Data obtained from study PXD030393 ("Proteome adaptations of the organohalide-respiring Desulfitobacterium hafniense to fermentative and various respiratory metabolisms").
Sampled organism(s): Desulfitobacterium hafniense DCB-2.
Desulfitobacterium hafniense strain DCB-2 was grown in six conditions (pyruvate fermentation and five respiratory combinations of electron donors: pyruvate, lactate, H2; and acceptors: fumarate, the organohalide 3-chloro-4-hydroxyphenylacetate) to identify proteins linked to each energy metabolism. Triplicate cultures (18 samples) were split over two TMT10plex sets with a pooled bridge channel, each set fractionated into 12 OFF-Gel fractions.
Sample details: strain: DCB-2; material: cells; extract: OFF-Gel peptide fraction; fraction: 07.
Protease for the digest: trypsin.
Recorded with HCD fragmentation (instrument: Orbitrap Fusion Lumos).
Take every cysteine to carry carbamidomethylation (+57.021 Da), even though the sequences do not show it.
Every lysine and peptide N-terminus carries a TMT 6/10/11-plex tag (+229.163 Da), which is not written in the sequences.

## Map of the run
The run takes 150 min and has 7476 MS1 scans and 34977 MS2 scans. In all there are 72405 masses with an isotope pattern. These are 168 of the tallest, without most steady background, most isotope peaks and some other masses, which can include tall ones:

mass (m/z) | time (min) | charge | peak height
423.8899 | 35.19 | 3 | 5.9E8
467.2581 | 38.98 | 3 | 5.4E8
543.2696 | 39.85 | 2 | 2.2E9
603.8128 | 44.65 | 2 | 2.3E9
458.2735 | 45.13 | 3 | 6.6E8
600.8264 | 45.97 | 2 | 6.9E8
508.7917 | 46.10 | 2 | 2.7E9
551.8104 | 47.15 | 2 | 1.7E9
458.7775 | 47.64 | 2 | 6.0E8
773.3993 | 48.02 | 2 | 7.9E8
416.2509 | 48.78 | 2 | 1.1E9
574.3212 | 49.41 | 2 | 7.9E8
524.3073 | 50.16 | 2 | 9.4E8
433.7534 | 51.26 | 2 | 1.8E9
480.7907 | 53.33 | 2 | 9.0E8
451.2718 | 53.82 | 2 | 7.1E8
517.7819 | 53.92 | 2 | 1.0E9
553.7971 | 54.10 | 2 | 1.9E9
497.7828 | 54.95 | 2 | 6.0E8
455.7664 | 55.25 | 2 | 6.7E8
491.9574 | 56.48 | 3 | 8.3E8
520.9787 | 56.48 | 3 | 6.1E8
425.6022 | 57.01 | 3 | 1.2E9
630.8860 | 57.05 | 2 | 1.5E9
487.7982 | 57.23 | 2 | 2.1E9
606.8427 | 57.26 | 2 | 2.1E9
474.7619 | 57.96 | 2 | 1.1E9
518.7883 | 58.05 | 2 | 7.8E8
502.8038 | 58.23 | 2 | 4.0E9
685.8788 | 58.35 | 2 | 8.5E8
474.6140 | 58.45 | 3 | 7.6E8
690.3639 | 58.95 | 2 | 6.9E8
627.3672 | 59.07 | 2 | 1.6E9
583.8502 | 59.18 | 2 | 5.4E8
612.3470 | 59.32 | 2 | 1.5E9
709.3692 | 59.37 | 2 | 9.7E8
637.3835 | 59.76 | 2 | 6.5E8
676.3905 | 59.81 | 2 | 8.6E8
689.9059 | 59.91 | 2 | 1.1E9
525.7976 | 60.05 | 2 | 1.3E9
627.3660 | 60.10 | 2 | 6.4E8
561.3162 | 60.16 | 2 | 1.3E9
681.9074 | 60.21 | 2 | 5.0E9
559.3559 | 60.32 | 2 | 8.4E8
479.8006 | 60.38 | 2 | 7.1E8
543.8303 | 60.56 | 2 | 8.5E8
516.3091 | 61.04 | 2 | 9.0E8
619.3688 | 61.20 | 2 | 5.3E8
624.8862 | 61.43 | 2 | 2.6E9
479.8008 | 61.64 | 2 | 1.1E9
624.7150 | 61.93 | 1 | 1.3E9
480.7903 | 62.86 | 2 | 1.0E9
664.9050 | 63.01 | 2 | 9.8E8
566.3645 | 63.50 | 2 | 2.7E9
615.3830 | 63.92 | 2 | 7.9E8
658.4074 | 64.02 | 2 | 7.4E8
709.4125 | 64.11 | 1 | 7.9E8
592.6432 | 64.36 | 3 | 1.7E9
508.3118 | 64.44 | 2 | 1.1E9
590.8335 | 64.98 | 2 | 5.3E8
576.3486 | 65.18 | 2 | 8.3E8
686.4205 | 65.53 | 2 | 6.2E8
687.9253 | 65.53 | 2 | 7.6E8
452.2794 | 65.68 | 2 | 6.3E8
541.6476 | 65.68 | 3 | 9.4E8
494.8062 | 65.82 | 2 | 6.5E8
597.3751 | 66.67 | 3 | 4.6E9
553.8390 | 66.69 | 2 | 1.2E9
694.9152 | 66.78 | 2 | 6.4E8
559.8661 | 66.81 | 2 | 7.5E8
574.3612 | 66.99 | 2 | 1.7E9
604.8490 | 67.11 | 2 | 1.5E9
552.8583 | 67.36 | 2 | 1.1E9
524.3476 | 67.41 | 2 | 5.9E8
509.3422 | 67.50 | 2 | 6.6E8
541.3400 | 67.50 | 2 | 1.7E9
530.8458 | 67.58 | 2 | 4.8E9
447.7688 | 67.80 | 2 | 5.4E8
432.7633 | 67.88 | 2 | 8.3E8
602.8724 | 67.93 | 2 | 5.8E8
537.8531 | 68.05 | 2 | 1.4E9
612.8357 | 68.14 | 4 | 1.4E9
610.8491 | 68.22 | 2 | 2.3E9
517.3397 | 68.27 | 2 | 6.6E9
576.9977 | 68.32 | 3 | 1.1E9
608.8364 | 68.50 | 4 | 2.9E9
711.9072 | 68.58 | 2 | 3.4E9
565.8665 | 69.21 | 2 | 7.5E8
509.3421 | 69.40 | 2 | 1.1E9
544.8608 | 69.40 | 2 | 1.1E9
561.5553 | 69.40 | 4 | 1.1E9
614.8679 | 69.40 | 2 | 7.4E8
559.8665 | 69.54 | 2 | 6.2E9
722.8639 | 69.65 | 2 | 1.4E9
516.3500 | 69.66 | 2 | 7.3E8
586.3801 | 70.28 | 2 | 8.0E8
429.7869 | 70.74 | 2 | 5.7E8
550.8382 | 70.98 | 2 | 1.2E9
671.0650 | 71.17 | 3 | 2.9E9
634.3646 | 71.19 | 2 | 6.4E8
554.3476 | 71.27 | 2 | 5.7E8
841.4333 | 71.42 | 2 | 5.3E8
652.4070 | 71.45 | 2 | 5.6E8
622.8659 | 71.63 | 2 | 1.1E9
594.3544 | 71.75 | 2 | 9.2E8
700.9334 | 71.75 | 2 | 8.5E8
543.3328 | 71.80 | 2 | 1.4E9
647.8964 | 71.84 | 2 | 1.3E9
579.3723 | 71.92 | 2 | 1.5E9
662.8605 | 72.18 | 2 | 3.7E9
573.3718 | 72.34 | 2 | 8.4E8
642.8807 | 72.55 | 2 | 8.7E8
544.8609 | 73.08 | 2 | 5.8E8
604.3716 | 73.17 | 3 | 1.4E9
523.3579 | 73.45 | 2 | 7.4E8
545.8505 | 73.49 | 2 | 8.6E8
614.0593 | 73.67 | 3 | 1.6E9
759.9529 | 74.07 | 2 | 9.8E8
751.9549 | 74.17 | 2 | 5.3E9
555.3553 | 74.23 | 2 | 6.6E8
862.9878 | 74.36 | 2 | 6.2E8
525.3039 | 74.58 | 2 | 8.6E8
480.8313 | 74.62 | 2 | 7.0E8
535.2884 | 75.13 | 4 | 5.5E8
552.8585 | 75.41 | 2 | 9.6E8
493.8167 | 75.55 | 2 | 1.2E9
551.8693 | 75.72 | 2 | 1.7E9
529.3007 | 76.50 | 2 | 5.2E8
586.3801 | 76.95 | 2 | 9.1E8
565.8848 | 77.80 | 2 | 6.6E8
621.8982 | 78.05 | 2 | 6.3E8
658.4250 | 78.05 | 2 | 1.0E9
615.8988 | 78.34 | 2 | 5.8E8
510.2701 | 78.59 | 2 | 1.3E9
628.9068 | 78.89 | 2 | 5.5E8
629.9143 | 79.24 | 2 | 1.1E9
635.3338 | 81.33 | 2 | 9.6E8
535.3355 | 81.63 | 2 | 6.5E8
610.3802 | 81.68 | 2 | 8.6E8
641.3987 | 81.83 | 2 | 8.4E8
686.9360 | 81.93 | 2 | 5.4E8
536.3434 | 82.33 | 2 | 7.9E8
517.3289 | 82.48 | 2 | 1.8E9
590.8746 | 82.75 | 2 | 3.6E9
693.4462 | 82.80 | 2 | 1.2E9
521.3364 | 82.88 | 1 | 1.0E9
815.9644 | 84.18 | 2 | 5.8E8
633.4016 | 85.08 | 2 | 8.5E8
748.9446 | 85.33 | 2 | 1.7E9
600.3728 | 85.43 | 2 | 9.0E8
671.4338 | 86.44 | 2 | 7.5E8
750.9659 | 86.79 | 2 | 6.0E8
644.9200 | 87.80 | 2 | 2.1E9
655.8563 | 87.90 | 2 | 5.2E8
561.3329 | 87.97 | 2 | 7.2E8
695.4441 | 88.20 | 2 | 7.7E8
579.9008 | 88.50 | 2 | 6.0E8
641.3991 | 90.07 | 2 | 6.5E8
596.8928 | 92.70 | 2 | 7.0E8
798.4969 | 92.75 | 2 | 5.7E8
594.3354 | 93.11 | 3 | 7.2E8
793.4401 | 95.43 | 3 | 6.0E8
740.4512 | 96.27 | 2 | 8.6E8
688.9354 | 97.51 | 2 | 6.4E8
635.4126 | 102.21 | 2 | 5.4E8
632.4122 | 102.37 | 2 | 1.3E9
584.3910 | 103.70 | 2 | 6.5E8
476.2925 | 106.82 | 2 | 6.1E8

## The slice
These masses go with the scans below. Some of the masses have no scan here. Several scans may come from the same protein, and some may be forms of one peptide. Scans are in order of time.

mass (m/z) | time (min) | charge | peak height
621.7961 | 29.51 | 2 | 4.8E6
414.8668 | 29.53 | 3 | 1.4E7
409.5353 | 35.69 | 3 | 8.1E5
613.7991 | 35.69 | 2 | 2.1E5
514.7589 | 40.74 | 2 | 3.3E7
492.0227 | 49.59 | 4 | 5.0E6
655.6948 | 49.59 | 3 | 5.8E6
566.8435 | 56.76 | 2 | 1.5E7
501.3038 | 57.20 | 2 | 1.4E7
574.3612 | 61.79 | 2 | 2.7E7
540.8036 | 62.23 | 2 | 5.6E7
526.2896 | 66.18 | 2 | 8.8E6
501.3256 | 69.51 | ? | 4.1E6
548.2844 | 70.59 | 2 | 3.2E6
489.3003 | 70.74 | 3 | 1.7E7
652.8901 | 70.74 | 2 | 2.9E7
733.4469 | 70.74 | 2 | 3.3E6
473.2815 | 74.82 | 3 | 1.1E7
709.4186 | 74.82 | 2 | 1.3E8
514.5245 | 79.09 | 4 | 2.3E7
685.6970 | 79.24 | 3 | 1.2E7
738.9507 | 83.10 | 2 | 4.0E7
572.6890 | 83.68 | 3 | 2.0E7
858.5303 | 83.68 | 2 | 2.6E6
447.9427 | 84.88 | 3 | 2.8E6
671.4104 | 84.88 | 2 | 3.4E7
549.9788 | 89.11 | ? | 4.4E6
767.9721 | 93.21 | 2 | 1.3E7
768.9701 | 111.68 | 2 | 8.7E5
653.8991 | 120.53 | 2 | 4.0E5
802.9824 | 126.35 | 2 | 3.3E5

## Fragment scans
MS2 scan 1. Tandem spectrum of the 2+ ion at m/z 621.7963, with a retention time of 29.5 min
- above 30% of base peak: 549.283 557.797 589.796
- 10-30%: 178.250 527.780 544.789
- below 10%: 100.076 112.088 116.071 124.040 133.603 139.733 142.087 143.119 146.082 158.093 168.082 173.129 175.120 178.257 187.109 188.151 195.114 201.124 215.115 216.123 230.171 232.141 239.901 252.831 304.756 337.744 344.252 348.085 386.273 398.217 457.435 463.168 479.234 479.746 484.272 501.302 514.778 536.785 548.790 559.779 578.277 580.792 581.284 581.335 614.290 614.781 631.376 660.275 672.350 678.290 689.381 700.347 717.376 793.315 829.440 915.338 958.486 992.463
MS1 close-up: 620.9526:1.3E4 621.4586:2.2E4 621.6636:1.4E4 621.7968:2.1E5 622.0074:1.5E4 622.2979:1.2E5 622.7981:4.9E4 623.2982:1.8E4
What it could be:
* RDSEM[Oxidation]M[Oxidation]GR (90%)
Source protein: Protein translocase subunit SecA (secA, Q24MT3)
Matched peaks: [(175.120, "y1"), (232.141, "y2"), (386.273, "b1"), (501.302, "b2"), (717.376, "b4"), (158.093, "y1-NH3"), (215.115, "y2-NH3"), (678.290, "y6-CH4SO"), (793.315, "y7-CH4SO"), (484.272, "b2-NH3"), (700.347, "b4-NH3"), (689.381, "a4"), (589.796, "parent-CH4SO++"), (112.088, "imm(R-NH3)"), (230.171, "cleaved tag")]

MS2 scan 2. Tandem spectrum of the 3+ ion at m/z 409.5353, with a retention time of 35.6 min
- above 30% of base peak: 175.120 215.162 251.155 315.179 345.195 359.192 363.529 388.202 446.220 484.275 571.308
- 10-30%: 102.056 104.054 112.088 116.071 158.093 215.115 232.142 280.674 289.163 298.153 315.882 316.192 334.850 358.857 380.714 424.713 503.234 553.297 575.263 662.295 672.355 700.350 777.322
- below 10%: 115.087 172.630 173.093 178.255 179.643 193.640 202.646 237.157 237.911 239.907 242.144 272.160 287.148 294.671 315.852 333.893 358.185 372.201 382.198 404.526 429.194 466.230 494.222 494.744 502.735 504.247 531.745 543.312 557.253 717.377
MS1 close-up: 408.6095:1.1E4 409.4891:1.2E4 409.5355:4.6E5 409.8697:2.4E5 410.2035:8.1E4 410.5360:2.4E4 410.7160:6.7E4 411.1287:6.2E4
Compared with scan 1, the neutral mass is about 15.99 Da lighter. Shared peaks include scan 1's b4, y1 and y2.
What it could be:
* RDSEMM[Oxidation]GR (90%)
* RDSEM[Oxidation]MGR (10%)
Source protein: Protein translocase subunit SecA (secA, Q24MT3)
Matched peaks for the first candidate: [(175.120, "y1"), (232.142, "y2"), (193.640, "b1++"), (251.155, "b2++"), (294.671, "b3++"), (717.377, "b4"), (359.192, "b4++"), (424.713, "b5++"), (158.093, "y1-NH3"), (215.115, "y2-NH3"), (315.179, "y3-CH4SO"), (446.220, "y4-CH4SO"), (575.263, "y5-CH4SO"), (662.295, "y6-CH4SO"), (777.322, "y7-CH4SO"), (484.275, "b2-NH3"), (571.308, "b3-NH3"), (700.350, "b4-NH3"), (388.202, "parent-CH4SO+++"), (102.056, "imm(E)"), (104.054, "imm(M)"), (112.088, "imm(R-NH3)")]

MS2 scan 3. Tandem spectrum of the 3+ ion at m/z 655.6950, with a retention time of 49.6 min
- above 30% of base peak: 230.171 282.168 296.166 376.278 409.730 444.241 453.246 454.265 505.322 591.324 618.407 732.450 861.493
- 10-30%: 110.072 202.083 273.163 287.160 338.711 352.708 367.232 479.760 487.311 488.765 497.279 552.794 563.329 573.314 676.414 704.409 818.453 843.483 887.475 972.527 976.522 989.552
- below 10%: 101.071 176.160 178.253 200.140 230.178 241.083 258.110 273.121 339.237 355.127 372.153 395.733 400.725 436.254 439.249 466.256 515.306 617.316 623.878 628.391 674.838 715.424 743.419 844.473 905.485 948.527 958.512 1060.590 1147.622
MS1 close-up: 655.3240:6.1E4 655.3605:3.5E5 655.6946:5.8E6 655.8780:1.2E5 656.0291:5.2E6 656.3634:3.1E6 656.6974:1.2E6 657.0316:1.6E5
What it could be:
* HSHINSAQENIEK (99%)
Source protein: Uncharacterized protein (Dhaf_2679, B8FW93)
Matched peaks: [(376.278, "y1"), (505.322, "y2"), (618.407, "y3"), (732.450, "y4"), (861.493, "y5"), (989.552, "y6"), (1060.590, "y7"), (1147.622, "y8"), (367.232, "b1"), (454.265, "b2"), (591.324, "b3"), (296.166, "b3++"), (704.409, "b4"), (352.708, "b4++"), (818.453, "b5"), (409.730, "b5++"), (905.485, "b6"), (453.246, "b6++"), (976.522, "b7"), (488.765, "b7++"), (552.794, "b8++"), (617.316, "b9++"), (487.311, "y2-H2O"), (715.424, "y4-NH3"), (843.483, "y5-H2O"), (844.473, "y5-NH3"), (972.527, "y6-NH3"), (436.254, "b2-H2O"), (573.314, "b3-H2O"), (287.160, "b3-H2O++"), (400.725, "b5-H2O++"), (887.475, "b6-H2O"), (444.241, "b6-H2O++"), (958.512, "b7-H2O"), (479.760, "b7-H2O++"), (339.237, "a1"), (563.329, "a3"), (676.414, "a4"), (948.527, "a7"), (202.083, "internal NS"), (258.110, "internal QE"), (273.121, "internal NSA"), (372.153, "internal QEN"), (101.071, "imm(Q)"), (110.072, "imm(H)"), (230.171, "cleaved tag")]

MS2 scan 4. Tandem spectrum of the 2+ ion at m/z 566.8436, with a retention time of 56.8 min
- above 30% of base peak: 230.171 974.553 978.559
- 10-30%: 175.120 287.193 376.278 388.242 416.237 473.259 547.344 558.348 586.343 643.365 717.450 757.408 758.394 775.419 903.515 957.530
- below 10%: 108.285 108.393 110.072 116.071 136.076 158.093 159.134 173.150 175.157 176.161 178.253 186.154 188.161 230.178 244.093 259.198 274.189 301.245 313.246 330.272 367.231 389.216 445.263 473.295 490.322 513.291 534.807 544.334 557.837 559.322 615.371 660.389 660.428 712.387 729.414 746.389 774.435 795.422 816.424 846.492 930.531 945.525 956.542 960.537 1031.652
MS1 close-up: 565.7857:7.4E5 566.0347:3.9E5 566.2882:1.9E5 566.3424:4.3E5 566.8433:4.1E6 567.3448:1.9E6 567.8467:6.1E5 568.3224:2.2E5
What it could be:
* GEGLGNK (99%)
Source protein: Ribosome-binding ATPase YchF (ychF, B8G0J5)
Matched peaks: [(376.278, "y1"), (490.322, "y2"), (547.344, "y3"), (660.428, "y4"), (717.450, "y5"), (846.492, "y6"), (287.193, "b1"), (416.237, "b2"), (473.259, "b3"), (586.343, "b4"), (643.365, "b5"), (757.408, "b6"), (473.295, "y2-NH3"), (259.198, "a1"), (388.242, "a2"), (445.263, "a3"), (558.348, "a4"), (615.371, "a5"), (729.414, "a6"), (557.837, "parent-H2O++"), (230.171, "cleaved tag")]

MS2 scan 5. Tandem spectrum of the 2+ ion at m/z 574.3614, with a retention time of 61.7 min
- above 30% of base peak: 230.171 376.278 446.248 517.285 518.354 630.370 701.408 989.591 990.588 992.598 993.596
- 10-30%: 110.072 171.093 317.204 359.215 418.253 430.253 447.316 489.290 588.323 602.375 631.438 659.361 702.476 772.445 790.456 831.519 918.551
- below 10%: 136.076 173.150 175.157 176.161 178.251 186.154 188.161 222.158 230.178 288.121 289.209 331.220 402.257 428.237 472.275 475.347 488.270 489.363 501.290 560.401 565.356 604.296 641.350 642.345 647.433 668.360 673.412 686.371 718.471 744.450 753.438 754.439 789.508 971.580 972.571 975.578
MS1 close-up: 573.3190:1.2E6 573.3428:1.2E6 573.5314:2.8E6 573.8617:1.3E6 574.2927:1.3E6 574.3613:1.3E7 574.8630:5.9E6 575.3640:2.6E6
What it could be:
* SEALAAK (90%)
Source protein: Uncharacterized protein (Dhaf_2679, B8FW93)
Matched peaks: [(376.278, "y1"), (447.316, "y2"), (518.354, "y3"), (631.438, "y4"), (702.476, "y5"), (831.519, "y6"), (317.204, "b1"), (446.248, "b2"), (517.285, "b3"), (630.370, "b4"), (701.408, "b5"), (772.445, "b6"), (428.237, "b2-H2O"), (754.439, "b6-H2O"), (289.209, "a1"), (418.253, "a2"), (489.290, "a3"), (602.375, "a4"), (673.412, "a5"), (744.450, "a6"), (565.356, "parent-H2O++"), (230.171, "cleaved tag")]

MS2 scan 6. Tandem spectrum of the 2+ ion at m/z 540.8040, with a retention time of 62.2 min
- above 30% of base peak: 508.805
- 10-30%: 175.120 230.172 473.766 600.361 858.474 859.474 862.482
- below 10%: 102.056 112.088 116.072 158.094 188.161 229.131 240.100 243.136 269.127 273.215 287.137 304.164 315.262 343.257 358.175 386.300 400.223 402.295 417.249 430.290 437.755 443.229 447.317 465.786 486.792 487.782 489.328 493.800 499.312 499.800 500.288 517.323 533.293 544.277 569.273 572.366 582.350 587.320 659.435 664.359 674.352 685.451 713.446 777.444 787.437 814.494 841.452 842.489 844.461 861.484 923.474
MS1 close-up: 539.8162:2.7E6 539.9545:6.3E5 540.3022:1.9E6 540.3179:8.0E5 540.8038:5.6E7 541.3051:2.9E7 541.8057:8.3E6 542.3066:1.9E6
What it could be:
* LSSM[Oxidation]LER (99%)
Source protein: Protein translocase subunit SecA (secA, Q24MT3)
Matched peaks: [(175.120, "y1"), (304.164, "y2"), (417.249, "y3"), (343.257, "b1"), (430.290, "b2"), (517.323, "b3"), (664.359, "b4"), (777.444, "b5"), (158.094, "y1-NH3"), (287.137, "y2-NH3"), (400.223, "y3-NH3"), (500.288, "y4-CH4SO"), (587.320, "y5-CH4SO"), (674.352, "y6-CH4SO"), (499.312, "b3-H2O"), (600.361, "b4-CH4SO"), (713.446, "b5-CH4SO"), (842.489, "b6-CH4SO"), (315.262, "a1"), (402.295, "a2"), (489.328, "a3"), (508.805, "parent-CH4SO++"), (102.056, "imm(E)"), (112.088, "imm(R-NH3)"), (230.172, "cleaved tag")]

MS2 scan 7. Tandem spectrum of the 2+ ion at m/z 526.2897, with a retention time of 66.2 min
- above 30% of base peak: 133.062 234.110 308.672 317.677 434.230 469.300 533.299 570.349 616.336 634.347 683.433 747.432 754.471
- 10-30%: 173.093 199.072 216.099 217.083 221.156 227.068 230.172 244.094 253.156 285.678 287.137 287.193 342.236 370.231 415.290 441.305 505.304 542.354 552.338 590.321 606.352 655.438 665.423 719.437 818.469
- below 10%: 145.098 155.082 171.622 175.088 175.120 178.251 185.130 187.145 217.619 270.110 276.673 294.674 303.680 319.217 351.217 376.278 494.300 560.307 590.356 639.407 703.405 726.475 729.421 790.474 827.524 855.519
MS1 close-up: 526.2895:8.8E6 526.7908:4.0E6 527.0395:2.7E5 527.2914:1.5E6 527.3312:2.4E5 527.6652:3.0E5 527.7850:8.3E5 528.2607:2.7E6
What it could be:
* GM[Oxidation]VTIATN (99%)
Source protein: Protein translocase subunit SecA (secA, Q24MT3)
Matched peaks: [(133.062, "y1"), (234.110, "y2"), (287.193, "b1"), (434.230, "b2"), (533.299, "b3"), (634.347, "b4"), (747.432, "b5"), (818.469, "b6"), (216.099, "y2-H2O"), (217.083, "y2-NH3"), (287.137, "y3-H2O"), (370.231, "b2-CH4SO"), (469.300, "b3-CH4SO"), (570.349, "b4-CH4SO"), (616.336, "b4-H2O"), (683.433, "b5-CH4SO"), (729.421, "b5-H2O"), (754.471, "b6-CH4SO"), (855.519, "b7-CH4SO"), (505.304, "a3"), (606.352, "a4"), (719.437, "a5"), (790.474, "a6"), (145.098, "internal AT-CO"), (155.082, "internal AT-H2O"), (173.093, "internal AT"), (185.130, "internal IA"), (230.172, "cleaved tag")]

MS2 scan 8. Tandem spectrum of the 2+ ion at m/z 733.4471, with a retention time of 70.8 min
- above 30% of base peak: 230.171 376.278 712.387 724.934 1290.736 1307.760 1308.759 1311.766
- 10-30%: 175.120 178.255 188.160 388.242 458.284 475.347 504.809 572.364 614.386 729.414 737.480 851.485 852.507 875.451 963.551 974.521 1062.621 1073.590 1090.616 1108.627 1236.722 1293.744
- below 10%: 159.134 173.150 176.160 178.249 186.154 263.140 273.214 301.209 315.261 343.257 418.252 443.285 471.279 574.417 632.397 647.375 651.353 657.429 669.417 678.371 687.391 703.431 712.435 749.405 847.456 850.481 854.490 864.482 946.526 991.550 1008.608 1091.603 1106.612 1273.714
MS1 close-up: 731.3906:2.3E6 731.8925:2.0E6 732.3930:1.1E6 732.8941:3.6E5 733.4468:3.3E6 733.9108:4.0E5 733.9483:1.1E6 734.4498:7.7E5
What it could be:
* LDRDYVVK (99%)
Source protein: Protein translocase subunit SecA (secA, Q24MT3)
Matched peaks: [(376.278, "y1"), (475.347, "y2"), (574.417, "y3"), (737.480, "y4"), (852.507, "y5"), (1008.608, "y6"), (504.809, "y6++"), (343.257, "b1"), (458.284, "b2"), (614.386, "b3"), (729.414, "b4"), (991.550, "b6"), (1090.616, "b7"), (1106.612, "y7-NH3"), (712.387, "b4-NH3"), (875.451, "b5-NH3"), (974.521, "b6-NH3"), (1073.590, "b7-NH3"), (315.261, "a1"), (963.551, "a6"), (1062.621, "a7"), (724.934, "parent-NH3++"), (230.171, "cleaved tag")]

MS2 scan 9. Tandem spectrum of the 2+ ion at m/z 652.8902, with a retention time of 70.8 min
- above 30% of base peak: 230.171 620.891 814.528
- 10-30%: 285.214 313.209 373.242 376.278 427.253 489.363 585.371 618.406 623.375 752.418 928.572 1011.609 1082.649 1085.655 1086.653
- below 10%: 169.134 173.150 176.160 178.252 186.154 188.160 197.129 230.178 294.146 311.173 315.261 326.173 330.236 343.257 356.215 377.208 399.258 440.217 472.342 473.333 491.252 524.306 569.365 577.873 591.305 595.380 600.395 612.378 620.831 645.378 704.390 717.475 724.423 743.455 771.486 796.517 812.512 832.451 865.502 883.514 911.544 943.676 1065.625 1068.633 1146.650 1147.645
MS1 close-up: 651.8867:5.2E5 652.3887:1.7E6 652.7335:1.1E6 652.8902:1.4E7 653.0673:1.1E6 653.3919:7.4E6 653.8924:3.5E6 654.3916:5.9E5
What it could be:
* M[Oxidation]NPVELK (99%)
Source protein: Glycine cleavage system H protein (gcvH, B8FT32)
Matched peaks: [(376.278, "y1"), (489.363, "y2"), (618.406, "y3"), (717.475, "y4"), (814.528, "y5"), (928.572, "y6"), (377.208, "b1"), (491.252, "b2"), (600.395, "y3-H2O"), (796.517, "y5-H2O"), (399.258, "y5-NH3++"), (911.544, "y6-NH3"), (427.253, "b2-CH4SO"), (524.306, "b3-CH4SO"), (623.375, "b4-CH4SO"), (752.418, "b5-CH4SO"), (865.502, "b6-CH4SO"), (620.891, "parent-CH4SO++"), (311.173, "internal NPV"), (326.173, "internal PVE"), (440.217, "internal NPVE"), (230.171, "cleaved tag")]

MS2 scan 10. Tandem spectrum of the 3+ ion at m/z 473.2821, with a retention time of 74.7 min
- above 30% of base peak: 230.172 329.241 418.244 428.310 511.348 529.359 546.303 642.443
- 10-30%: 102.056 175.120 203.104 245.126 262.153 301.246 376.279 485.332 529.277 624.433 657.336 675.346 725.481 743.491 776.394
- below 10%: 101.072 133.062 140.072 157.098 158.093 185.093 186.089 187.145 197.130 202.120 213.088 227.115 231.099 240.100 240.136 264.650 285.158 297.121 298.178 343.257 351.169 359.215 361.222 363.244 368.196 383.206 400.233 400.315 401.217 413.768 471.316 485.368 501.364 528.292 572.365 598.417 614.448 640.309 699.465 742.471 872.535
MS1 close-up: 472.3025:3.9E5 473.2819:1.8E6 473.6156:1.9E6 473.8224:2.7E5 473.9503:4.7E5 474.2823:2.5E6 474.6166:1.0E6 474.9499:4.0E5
What it could be:
* VVTLTEQGVSR (99%)
Source protein: Protein translocase subunit SecA (secA, Q24MT3)
Matched peaks: [(175.120, "y1"), (262.153, "y2"), (361.222, "y3"), (418.244, "y4"), (546.303, "y5"), (675.346, "y6"), (776.394, "y7"), (329.241, "b1"), (428.310, "b2"), (529.359, "b3"), (642.443, "b4"), (743.491, "b5"), (872.535, "b6"), (158.093, "y1-NH3"), (245.126, "y2-NH3"), (400.233, "y4-H2O"), (401.217, "y4-NH3"), (528.292, "y5-H2O"), (529.277, "y5-NH3"), (264.650, "y5-H2O++"), (657.336, "y6-H2O"), (511.348, "b3-H2O"), (624.433, "b4-H2O"), (725.481, "b5-H2O"), (301.246, "a1"), (400.315, "a2"), (501.364, "a3"), (614.448, "a4"), (157.098, "internal GV"), (186.089, "internal QG"), (203.104, "internal TE-CO"), (213.088, "internal TE-H2O"), (231.099, "internal TE"), (285.158, "internal QGV"), (101.072, "imm(Q)"), (102.056, "imm(E)"), (230.172, "cleaved tag")]

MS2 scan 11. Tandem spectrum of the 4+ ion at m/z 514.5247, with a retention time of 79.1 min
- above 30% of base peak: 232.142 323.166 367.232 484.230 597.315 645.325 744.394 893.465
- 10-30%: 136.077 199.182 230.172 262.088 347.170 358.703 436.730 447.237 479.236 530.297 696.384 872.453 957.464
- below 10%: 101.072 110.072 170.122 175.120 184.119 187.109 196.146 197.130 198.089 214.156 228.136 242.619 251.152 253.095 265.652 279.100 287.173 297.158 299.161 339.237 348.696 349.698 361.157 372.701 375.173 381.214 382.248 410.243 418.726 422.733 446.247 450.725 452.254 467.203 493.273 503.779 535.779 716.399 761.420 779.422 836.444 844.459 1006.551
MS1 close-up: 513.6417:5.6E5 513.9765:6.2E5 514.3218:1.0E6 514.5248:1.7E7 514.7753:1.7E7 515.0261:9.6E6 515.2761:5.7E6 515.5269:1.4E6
What it could be:
* HYDVQLIGGM[Oxidation]VLHDGR (99%)
Source protein: Protein translocase subunit SecA (secA, Q24MT3)
Matched peaks: [(175.120, "y1"), (232.142, "y2"), (347.170, "y3"), (484.230, "y4"), (242.619, "y4++"), (597.315, "y5"), (299.161, "y5++"), (696.384, "y6"), (348.696, "y6++"), (450.725, "y8++"), (957.464, "y9"), (479.236, "y9++"), (535.779, "y10++"), (367.232, "b1"), (184.119, "b1++"), (530.297, "b2"), (265.652, "b2++"), (645.325, "b3"), (323.166, "b3++"), (744.394, "b4"), (372.701, "b4++"), (872.453, "b5"), (436.730, "b5++"), (493.273, "b6++"), (467.203, "y4-NH3"), (779.422, "y7-CH4SO"), (836.444, "y8-CH4SO"), (418.726, "y8-CH4SO++"), (893.465, "y9-CH4SO"), (447.237, "y9-CH4SO++"), (1006.551, "y10-CH4SO"), (503.779, "y10-CH4SO++"), (339.237, "a1"), (716.399, "a4"), (844.459, "a5"), (228.136, "internal VQ"), (251.152, "internal LH"), (253.095, "internal HD"), (262.088, "internal GGM[Oxidation]"), (279.100, "internal YD"), (361.157, "internal GGM[Oxidation]V"), (375.173, "internal IGGM[Oxidation]"), (101.072, "imm(Q)"), (110.072, "imm(H)"), (136.077, "imm(Y)"), (230.172, "cleaved tag")]

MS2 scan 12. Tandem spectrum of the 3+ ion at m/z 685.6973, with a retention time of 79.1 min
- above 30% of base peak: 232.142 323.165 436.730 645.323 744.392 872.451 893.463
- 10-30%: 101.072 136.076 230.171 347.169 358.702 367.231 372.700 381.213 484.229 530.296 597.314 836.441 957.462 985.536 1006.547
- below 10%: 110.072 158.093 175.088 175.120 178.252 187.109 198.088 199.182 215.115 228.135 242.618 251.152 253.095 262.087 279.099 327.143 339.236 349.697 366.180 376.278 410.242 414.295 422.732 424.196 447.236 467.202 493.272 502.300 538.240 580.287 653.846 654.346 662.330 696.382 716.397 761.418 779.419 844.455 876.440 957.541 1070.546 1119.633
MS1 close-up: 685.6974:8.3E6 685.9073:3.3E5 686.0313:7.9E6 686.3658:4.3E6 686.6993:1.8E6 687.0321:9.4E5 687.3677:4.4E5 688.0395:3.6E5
Same neutral mass as scan 11, in a different charge state and at about the same time. Shared peaks include that scan's y1, y2, y3, y4, y4++, y5, y6 and y9.
What it could be:
* HYDVQLIGGM[Oxidation]VLHDGR (99%)
Source protein: Protein translocase subunit SecA (secA, Q24MT3)
Matched peaks: [(175.120, "y1"), (232.142, "y2"), (347.169, "y3"), (484.229, "y4"), (242.618, "y4++"), (597.314, "y5"), (696.382, "y6"), (957.462, "y9"), (1070.546, "y10"), (367.231, "b1"), (530.296, "b2"), (645.323, "b3"), (323.165, "b3++"), (744.392, "b4"), (372.700, "b4++"), (872.451, "b5"), (436.730, "b5++"), (985.536, "b6"), (493.272, "b6++"), (158.093, "y1-NH3"), (215.115, "y2-NH3"), (467.202, "y4-NH3"), (580.287, "y5-NH3"), (779.419, "y7-CH4SO"), (836.441, "y8-CH4SO"), (893.463, "y9-CH4SO"), (1006.547, "y10-CH4SO"), (1119.633, "y11-CH4SO"), (339.236, "a1"), (502.300, "a2"), (716.397, "a4"), (844.455, "a5"), (957.541, "a6"), (228.135, "internal VQ"), (251.152, "internal LH"), (253.095, "internal HD"), (262.087, "internal GGM[Oxidation]"), (279.099, "internal YD"), (366.180, "internal LHD"), (101.072, "imm(Q)"), (110.072, "imm(H)"), (136.076, "imm(Y)"), (230.171, "cleaved tag")]

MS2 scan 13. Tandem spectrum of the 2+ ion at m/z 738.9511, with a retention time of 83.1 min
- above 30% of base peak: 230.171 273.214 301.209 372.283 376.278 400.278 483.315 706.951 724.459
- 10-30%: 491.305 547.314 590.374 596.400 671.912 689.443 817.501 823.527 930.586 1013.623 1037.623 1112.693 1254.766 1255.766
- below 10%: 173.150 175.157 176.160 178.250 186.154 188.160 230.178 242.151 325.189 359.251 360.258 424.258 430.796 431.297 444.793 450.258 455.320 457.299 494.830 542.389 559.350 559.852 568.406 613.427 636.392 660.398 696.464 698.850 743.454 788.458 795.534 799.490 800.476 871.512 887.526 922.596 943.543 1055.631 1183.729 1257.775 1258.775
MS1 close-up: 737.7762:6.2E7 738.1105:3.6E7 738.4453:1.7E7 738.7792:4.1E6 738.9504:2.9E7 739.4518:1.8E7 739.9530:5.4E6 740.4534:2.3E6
What it could be:
* AVM[Oxidation]LQVVDK (99%)
Source protein: Protein translocase subunit SecA (secA, Q24MT3)
Matched peaks: [(376.278, "y1"), (491.305, "y2"), (590.374, "y3"), (689.443, "y4"), (817.501, "y5"), (930.586, "y6"), (301.209, "b1"), (400.278, "b2"), (547.314, "b3"), (660.398, "b4"), (788.458, "b5"), (887.526, "b6"), (359.251, "y1-NH3"), (799.490, "y5-H2O"), (800.476, "y5-NH3"), (1013.623, "y7-CH4SO"), (1112.693, "y8-CH4SO"), (483.315, "b3-CH4SO"), (596.400, "b4-CH4SO"), (724.459, "b5-CH4SO"), (823.527, "b6-CH4SO"), (922.596, "b7-CH4SO"), (1037.623, "b8-CH4SO"), (273.214, "a1"), (372.283, "a2"), (706.951, "parent-CH4SO++"), (242.151, "internal LQ"), (230.171, "cleaved tag")]

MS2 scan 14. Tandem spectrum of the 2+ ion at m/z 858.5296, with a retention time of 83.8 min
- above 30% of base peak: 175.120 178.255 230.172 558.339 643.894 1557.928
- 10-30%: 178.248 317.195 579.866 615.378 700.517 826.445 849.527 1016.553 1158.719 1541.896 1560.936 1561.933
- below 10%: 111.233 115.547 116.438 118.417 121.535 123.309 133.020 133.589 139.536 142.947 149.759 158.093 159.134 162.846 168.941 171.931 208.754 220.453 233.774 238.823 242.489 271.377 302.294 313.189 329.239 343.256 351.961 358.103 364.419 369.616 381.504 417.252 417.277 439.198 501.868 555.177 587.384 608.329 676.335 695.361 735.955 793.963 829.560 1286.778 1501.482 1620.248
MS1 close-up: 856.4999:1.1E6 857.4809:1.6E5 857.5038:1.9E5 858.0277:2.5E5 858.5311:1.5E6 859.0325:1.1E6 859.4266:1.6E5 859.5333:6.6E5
What it could be:
* LKETLDAGLAAR (99%)
Source protein: Ribosome-binding ATPase YchF (ychF, B8G0J5)
Matched peaks: [(175.120, "y1"), (317.195, "y3"), (558.339, "y6"), (343.256, "b1"), (700.517, "b2"), (829.560, "b3"), (1158.719, "b6"), (579.866, "b6++"), (615.378, "b7++"), (1286.778, "b8"), (643.894, "b8++"), (735.955, "b10++"), (158.093, "y1-NH3"), (849.527, "parent-H2O++"), (313.189, "internal AGLA"), (230.172, "cleaved tag")]

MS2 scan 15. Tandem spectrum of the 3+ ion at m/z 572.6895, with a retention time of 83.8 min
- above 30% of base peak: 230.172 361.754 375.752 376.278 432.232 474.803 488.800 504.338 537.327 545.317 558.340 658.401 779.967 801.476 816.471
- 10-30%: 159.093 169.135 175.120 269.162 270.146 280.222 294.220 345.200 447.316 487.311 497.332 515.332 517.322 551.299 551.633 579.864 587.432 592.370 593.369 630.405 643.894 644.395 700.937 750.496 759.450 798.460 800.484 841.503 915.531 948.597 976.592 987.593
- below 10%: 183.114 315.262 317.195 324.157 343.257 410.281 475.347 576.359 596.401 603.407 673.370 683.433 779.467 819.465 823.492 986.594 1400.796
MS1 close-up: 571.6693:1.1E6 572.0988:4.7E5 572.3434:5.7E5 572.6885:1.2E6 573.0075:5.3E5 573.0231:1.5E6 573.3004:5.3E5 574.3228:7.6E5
The same neutral mass as scan 14, at another charge and at about the same time. The peaks in common include that scan's b1, b6++, b8++, y1, y3 and y6.
What it could be:
* LKETLDAGLAAR (90%)
Source protein: Ribosome-binding ATPase YchF (ychF, B8G0J5)
Matched peaks: [(175.120, "y1"), (317.195, "y3"), (558.340, "y6"), (673.370, "y7"), (343.257, "b1"), (579.864, "b6++"), (643.894, "b8++"), (315.262, "a1"), (230.172, "cleaved tag"), (644.395, "b8++ isotope")]

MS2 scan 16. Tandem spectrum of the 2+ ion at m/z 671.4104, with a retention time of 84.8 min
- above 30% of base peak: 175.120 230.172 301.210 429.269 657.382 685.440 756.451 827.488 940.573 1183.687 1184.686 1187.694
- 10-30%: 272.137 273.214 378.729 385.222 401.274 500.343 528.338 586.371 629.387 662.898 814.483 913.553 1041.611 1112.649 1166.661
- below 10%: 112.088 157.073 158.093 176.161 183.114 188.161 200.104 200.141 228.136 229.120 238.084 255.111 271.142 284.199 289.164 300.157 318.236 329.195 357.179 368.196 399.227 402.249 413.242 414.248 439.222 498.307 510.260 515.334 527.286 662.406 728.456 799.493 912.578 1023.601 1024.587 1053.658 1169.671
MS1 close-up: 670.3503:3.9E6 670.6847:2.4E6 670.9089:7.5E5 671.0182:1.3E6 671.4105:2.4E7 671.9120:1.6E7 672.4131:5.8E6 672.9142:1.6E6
What it could be:
* AQVEVALLNR (99%)
Source protein: Ribosome-binding ATPase YchF (ychF, B8G0J5)
Matched peaks: [(175.120, "y1"), (289.164, "y2"), (402.249, "y3"), (515.334, "y4"), (586.371, "y5"), (685.440, "y6"), (814.483, "y7"), (913.553, "y8"), (1041.611, "y9"), (301.210, "b1"), (429.269, "b2"), (528.338, "b3"), (657.382, "b4"), (756.451, "b5"), (827.488, "b6"), (940.573, "b7"), (1053.658, "b8"), (158.093, "y1-NH3"), (272.137, "y2-NH3"), (385.222, "y3-NH3"), (498.307, "y4-NH3"), (1023.601, "y9-H2O"), (1024.587, "y9-NH3"), (273.214, "a1"), (401.274, "a2"), (500.343, "a3"), (629.387, "a4"), (728.456, "a5"), (799.493, "a6"), (912.578, "a7"), (662.406, "parent-H2O++"), (662.898, "parent-NH3++"), (200.141, "internal QV-CO"), (228.136, "internal QV"), (229.120, "internal VE"), (284.199, "internal VAL"), (300.157, "internal EVA"), (357.179, "internal QVE"), (399.227, "internal VEVA"), (413.242, "internal EVAL"), (112.088, "imm(R-NH3)"), (230.172, "cleaved tag")]

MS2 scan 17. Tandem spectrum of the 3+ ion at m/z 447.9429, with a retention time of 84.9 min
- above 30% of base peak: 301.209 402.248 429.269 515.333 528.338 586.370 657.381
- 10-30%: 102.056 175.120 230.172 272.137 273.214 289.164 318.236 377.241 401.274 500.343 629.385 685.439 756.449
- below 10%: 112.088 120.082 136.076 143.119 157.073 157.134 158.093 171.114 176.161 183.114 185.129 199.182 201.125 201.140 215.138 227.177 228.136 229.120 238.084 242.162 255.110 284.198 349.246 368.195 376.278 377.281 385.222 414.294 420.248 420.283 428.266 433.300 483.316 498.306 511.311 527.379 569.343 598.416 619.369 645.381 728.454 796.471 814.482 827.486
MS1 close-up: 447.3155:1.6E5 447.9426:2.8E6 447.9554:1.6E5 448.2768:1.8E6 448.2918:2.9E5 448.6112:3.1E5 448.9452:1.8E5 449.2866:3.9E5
Same neutral mass as scan 16, at another charge and at about the same time. Recurring here: scan 16's b6, y1, y2, y3, y4, y5, y6 and y7.
What it could be:
* AQVEVALLNR (99%)
Source protein: Ribosome-binding ATPase YchF (ychF, B8G0J5)
Matched peaks: [(175.120, "y1"), (289.164, "y2"), (402.248, "y3"), (515.333, "y4"), (586.370, "y5"), (685.439, "y6"), (814.482, "y7"), (301.209, "b1"), (429.269, "b2"), (528.338, "b3"), (657.381, "b4"), (756.449, "b5"), (827.486, "b6"), (158.093, "y1-NH3"), (272.137, "y2-NH3"), (385.222, "y3-NH3"), (498.306, "y4-NH3"), (569.343, "y5-NH3"), (796.471, "y7-H2O"), (511.311, "b3-NH3"), (273.214, "a1"), (401.274, "a2"), (500.343, "a3"), (629.385, "a4"), (728.454, "a5"), (143.119, "internal VA-CO"), (157.134, "internal AL-CO"), (171.114, "internal VA"), (185.129, "internal AL"), (199.182, "internal LL-CO"), (201.125, "internal VE-CO"), (227.177, "internal LL"), (228.136, "internal QV"), (229.120, "internal VE"), (284.198, "internal VAL"), (102.056, "imm(E)"), (112.088, "imm(R-NH3)"), (230.172, "cleaved tag")]

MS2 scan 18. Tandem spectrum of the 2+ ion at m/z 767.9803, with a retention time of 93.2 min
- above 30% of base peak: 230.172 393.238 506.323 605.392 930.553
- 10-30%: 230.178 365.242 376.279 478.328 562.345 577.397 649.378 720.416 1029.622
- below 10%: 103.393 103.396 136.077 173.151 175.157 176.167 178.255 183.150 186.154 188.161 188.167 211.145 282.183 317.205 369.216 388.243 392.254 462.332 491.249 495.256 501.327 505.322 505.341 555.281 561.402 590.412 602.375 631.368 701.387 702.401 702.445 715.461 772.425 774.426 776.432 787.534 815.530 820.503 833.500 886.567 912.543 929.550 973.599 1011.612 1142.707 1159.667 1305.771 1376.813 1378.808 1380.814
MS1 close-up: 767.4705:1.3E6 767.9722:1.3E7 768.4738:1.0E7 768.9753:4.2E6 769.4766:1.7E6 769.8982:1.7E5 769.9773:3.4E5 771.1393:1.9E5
What it could be:
* SALTLTETLK (90%)
Source protein: Undecaprenyl-phosphate galactose phosphotransferase (Dhaf_4500, B8FWK3)
Matched peaks: [(376.279, "y1"), (590.412, "y3"), (820.503, "y5"), (317.205, "b1"), (388.243, "b2"), (501.327, "b3"), (602.375, "b4"), (715.461, "b5"), (230.172, "cleaved tag")]

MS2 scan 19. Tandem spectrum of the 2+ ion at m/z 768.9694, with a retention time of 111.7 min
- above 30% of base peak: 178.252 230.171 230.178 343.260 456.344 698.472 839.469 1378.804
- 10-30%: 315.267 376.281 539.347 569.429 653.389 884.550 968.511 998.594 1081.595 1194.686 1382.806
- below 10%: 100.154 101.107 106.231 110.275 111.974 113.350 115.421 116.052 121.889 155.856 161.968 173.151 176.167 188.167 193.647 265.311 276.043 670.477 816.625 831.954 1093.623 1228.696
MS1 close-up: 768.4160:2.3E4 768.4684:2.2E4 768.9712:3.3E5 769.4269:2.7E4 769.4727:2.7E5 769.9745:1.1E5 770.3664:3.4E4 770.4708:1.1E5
What it could be:
* LLLEWNYK (99%)
Source protein: Trigger factor domain protein (Dhaf_0732, B8FW10)
Matched peaks: [(376.281, "y1"), (539.347, "y2"), (653.389, "y3"), (839.469, "y4"), (968.511, "y5"), (1081.595, "y6"), (1194.686, "y7"), (343.260, "b1"), (456.344, "b2"), (569.429, "b3"), (698.472, "b4"), (884.550, "b5"), (998.594, "b6"), (315.267, "a1"), (670.477, "a4"), (230.171, "cleaved tag")]

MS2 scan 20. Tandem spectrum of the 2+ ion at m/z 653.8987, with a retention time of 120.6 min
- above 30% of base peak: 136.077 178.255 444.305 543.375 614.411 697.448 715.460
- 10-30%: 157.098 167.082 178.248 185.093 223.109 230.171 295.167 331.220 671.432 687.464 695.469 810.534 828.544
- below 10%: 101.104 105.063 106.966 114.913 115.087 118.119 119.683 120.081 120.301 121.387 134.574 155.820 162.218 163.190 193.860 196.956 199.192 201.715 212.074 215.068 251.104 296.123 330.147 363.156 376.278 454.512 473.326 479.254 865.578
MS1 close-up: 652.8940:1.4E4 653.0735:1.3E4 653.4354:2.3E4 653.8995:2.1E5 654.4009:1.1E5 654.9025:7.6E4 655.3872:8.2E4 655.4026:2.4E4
What it could be:
* TLVATLPSYL (99%)
Source protein: Protein translocase subunit SecA (secA, Q24MT3)
Matched peaks: [(295.167, "y2"), (479.254, "y4"), (331.220, "b1"), (444.305, "b2"), (543.375, "b3"), (614.411, "b4"), (715.460, "b5"), (828.544, "b6"), (697.448, "b5-H2O"), (810.534, "b6-H2O"), (687.464, "a5"), (157.098, "internal PS-CO"), (167.082, "internal PS-H2O"), (185.093, "internal PS"), (223.109, "internal SY-CO"), (251.104, "internal SY"), (136.077, "imm(Y)"), (230.171, "cleaved tag")]

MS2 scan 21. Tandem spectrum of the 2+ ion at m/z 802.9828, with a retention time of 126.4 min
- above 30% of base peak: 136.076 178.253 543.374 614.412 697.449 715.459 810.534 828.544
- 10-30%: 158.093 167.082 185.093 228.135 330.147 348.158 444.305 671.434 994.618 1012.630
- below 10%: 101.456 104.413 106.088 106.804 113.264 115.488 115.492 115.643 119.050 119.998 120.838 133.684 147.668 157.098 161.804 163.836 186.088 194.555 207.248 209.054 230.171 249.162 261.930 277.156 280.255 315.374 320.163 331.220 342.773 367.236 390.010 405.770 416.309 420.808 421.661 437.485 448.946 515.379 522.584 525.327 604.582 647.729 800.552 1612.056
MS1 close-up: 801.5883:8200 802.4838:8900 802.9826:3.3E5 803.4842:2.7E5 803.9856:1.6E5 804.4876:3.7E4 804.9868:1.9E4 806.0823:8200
Compared with scan 20, the neutral mass is about 298.17 Da heavier. Recurring here: scan 20's b1, b2, b3, b4, b5 and b6.
What it could be:
* TLVATLPSYLNAL (99%)
Source protein: Protein translocase subunit SecA (secA, Q24MT3)
Matched peaks: [(331.220, "b1"), (444.305, "b2"), (543.374, "b3"), (614.412, "b4"), (715.459, "b5"), (828.544, "b6"), (1012.630, "b8"), (697.449, "b5-H2O"), (810.534, "b6-H2O"), (994.618, "b8-H2O"), (416.309, "a2"), (515.379, "a3"), (800.552, "a6"), (157.098, "internal PS-CO"), (158.093, "internal NA-CO"), (167.082, "internal PS-H2O"), (185.093, "internal PS"), (186.088, "internal NA"), (228.135, "internal LN"), (249.162, "internal YL-CO"), (277.156, "internal YL"), (330.147, "internal PSY-H2O"), (348.158, "internal PSY"), (136.076, "imm(Y)"), (230.171, "cleaved tag")]

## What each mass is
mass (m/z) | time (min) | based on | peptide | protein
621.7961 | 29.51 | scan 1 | RDSEM[Oxidation]M[Oxidation]GR | secA
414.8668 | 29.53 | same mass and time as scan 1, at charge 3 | RDSEM[Oxidation]M[Oxidation]GR | secA
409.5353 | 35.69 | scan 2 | RDSEMM[Oxidation]GR (site uncertain) | secA
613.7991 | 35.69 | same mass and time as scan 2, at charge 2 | RDSEMM[Oxidation]GR (site uncertain) | secA
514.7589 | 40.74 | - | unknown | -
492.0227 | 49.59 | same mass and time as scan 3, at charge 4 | HSHINSAQENIEK | Uncharacterized protein (B8FW93)
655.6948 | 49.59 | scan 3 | HSHINSAQENIEK | Uncharacterized protein (B8FW93)
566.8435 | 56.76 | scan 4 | GEGLGNK | ychF
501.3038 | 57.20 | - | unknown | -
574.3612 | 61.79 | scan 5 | SEALAAK | Uncharacterized protein (B8FW93)
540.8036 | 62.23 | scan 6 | LSSM[Oxidation]LER | secA
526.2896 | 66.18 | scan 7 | GM[Oxidation]VTIATN | secA
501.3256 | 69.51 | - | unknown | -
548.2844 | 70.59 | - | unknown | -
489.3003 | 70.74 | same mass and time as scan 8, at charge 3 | LDRDYVVK | secA
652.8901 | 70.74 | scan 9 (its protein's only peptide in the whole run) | M[Oxidation]NPVELK | gcvH (rests on one peptide)
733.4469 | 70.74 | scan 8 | LDRDYVVK | secA
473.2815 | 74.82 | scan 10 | VVTLTEQGVSR | secA
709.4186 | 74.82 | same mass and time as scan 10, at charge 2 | VVTLTEQGVSR | secA
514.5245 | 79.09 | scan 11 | HYDVQLIGGM[Oxidation]VLHDGR | secA
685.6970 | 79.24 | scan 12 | HYDVQLIGGM[Oxidation]VLHDGR | secA
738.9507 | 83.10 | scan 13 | AVM[Oxidation]LQVVDK | secA
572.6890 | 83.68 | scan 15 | LKETLDAGLAAR | ychF
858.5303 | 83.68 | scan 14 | LKETLDAGLAAR | ychF
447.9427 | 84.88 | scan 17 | AQVEVALLNR | ychF
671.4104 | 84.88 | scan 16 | AQVEVALLNR | ychF
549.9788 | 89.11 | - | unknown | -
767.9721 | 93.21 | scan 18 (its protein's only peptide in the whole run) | SALTLTETLK | Undecaprenyl-phosphate galactose phosphotransferase (B8FWK3) (rests on one peptide)
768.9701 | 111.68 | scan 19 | LLLEWNYK | Trigger factor domain protein (B8FW10)
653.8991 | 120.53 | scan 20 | TLVATLPSYL | secA
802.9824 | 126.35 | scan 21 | TLVATLPSYLNAL | secA

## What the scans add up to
- Scans 1, 2, 6, 7, 8, 10, 11, 12, 13, 20 and 21: 9 peptides of Protein translocase subunit SecA (secA, Q24MT3). These scans cover residues 80-95, 106-118, 135-142, 257-267, 301-308, 444-450, 477-484 and 713-721 of its 834 residues.
- Scans 3 and 5: 2 peptides of Uncharacterized protein (Dhaf_2679, B8FW93). These scans cover residues 107-113 and 230-242 of its 337 residues.
- Scans 4, 14, 15, 16 and 17: 3 peptides of Ribosome-binding ATPase YchF (ychF, B8G0J5). These scans cover residues 83-89 and 158-179 of its 366 residues.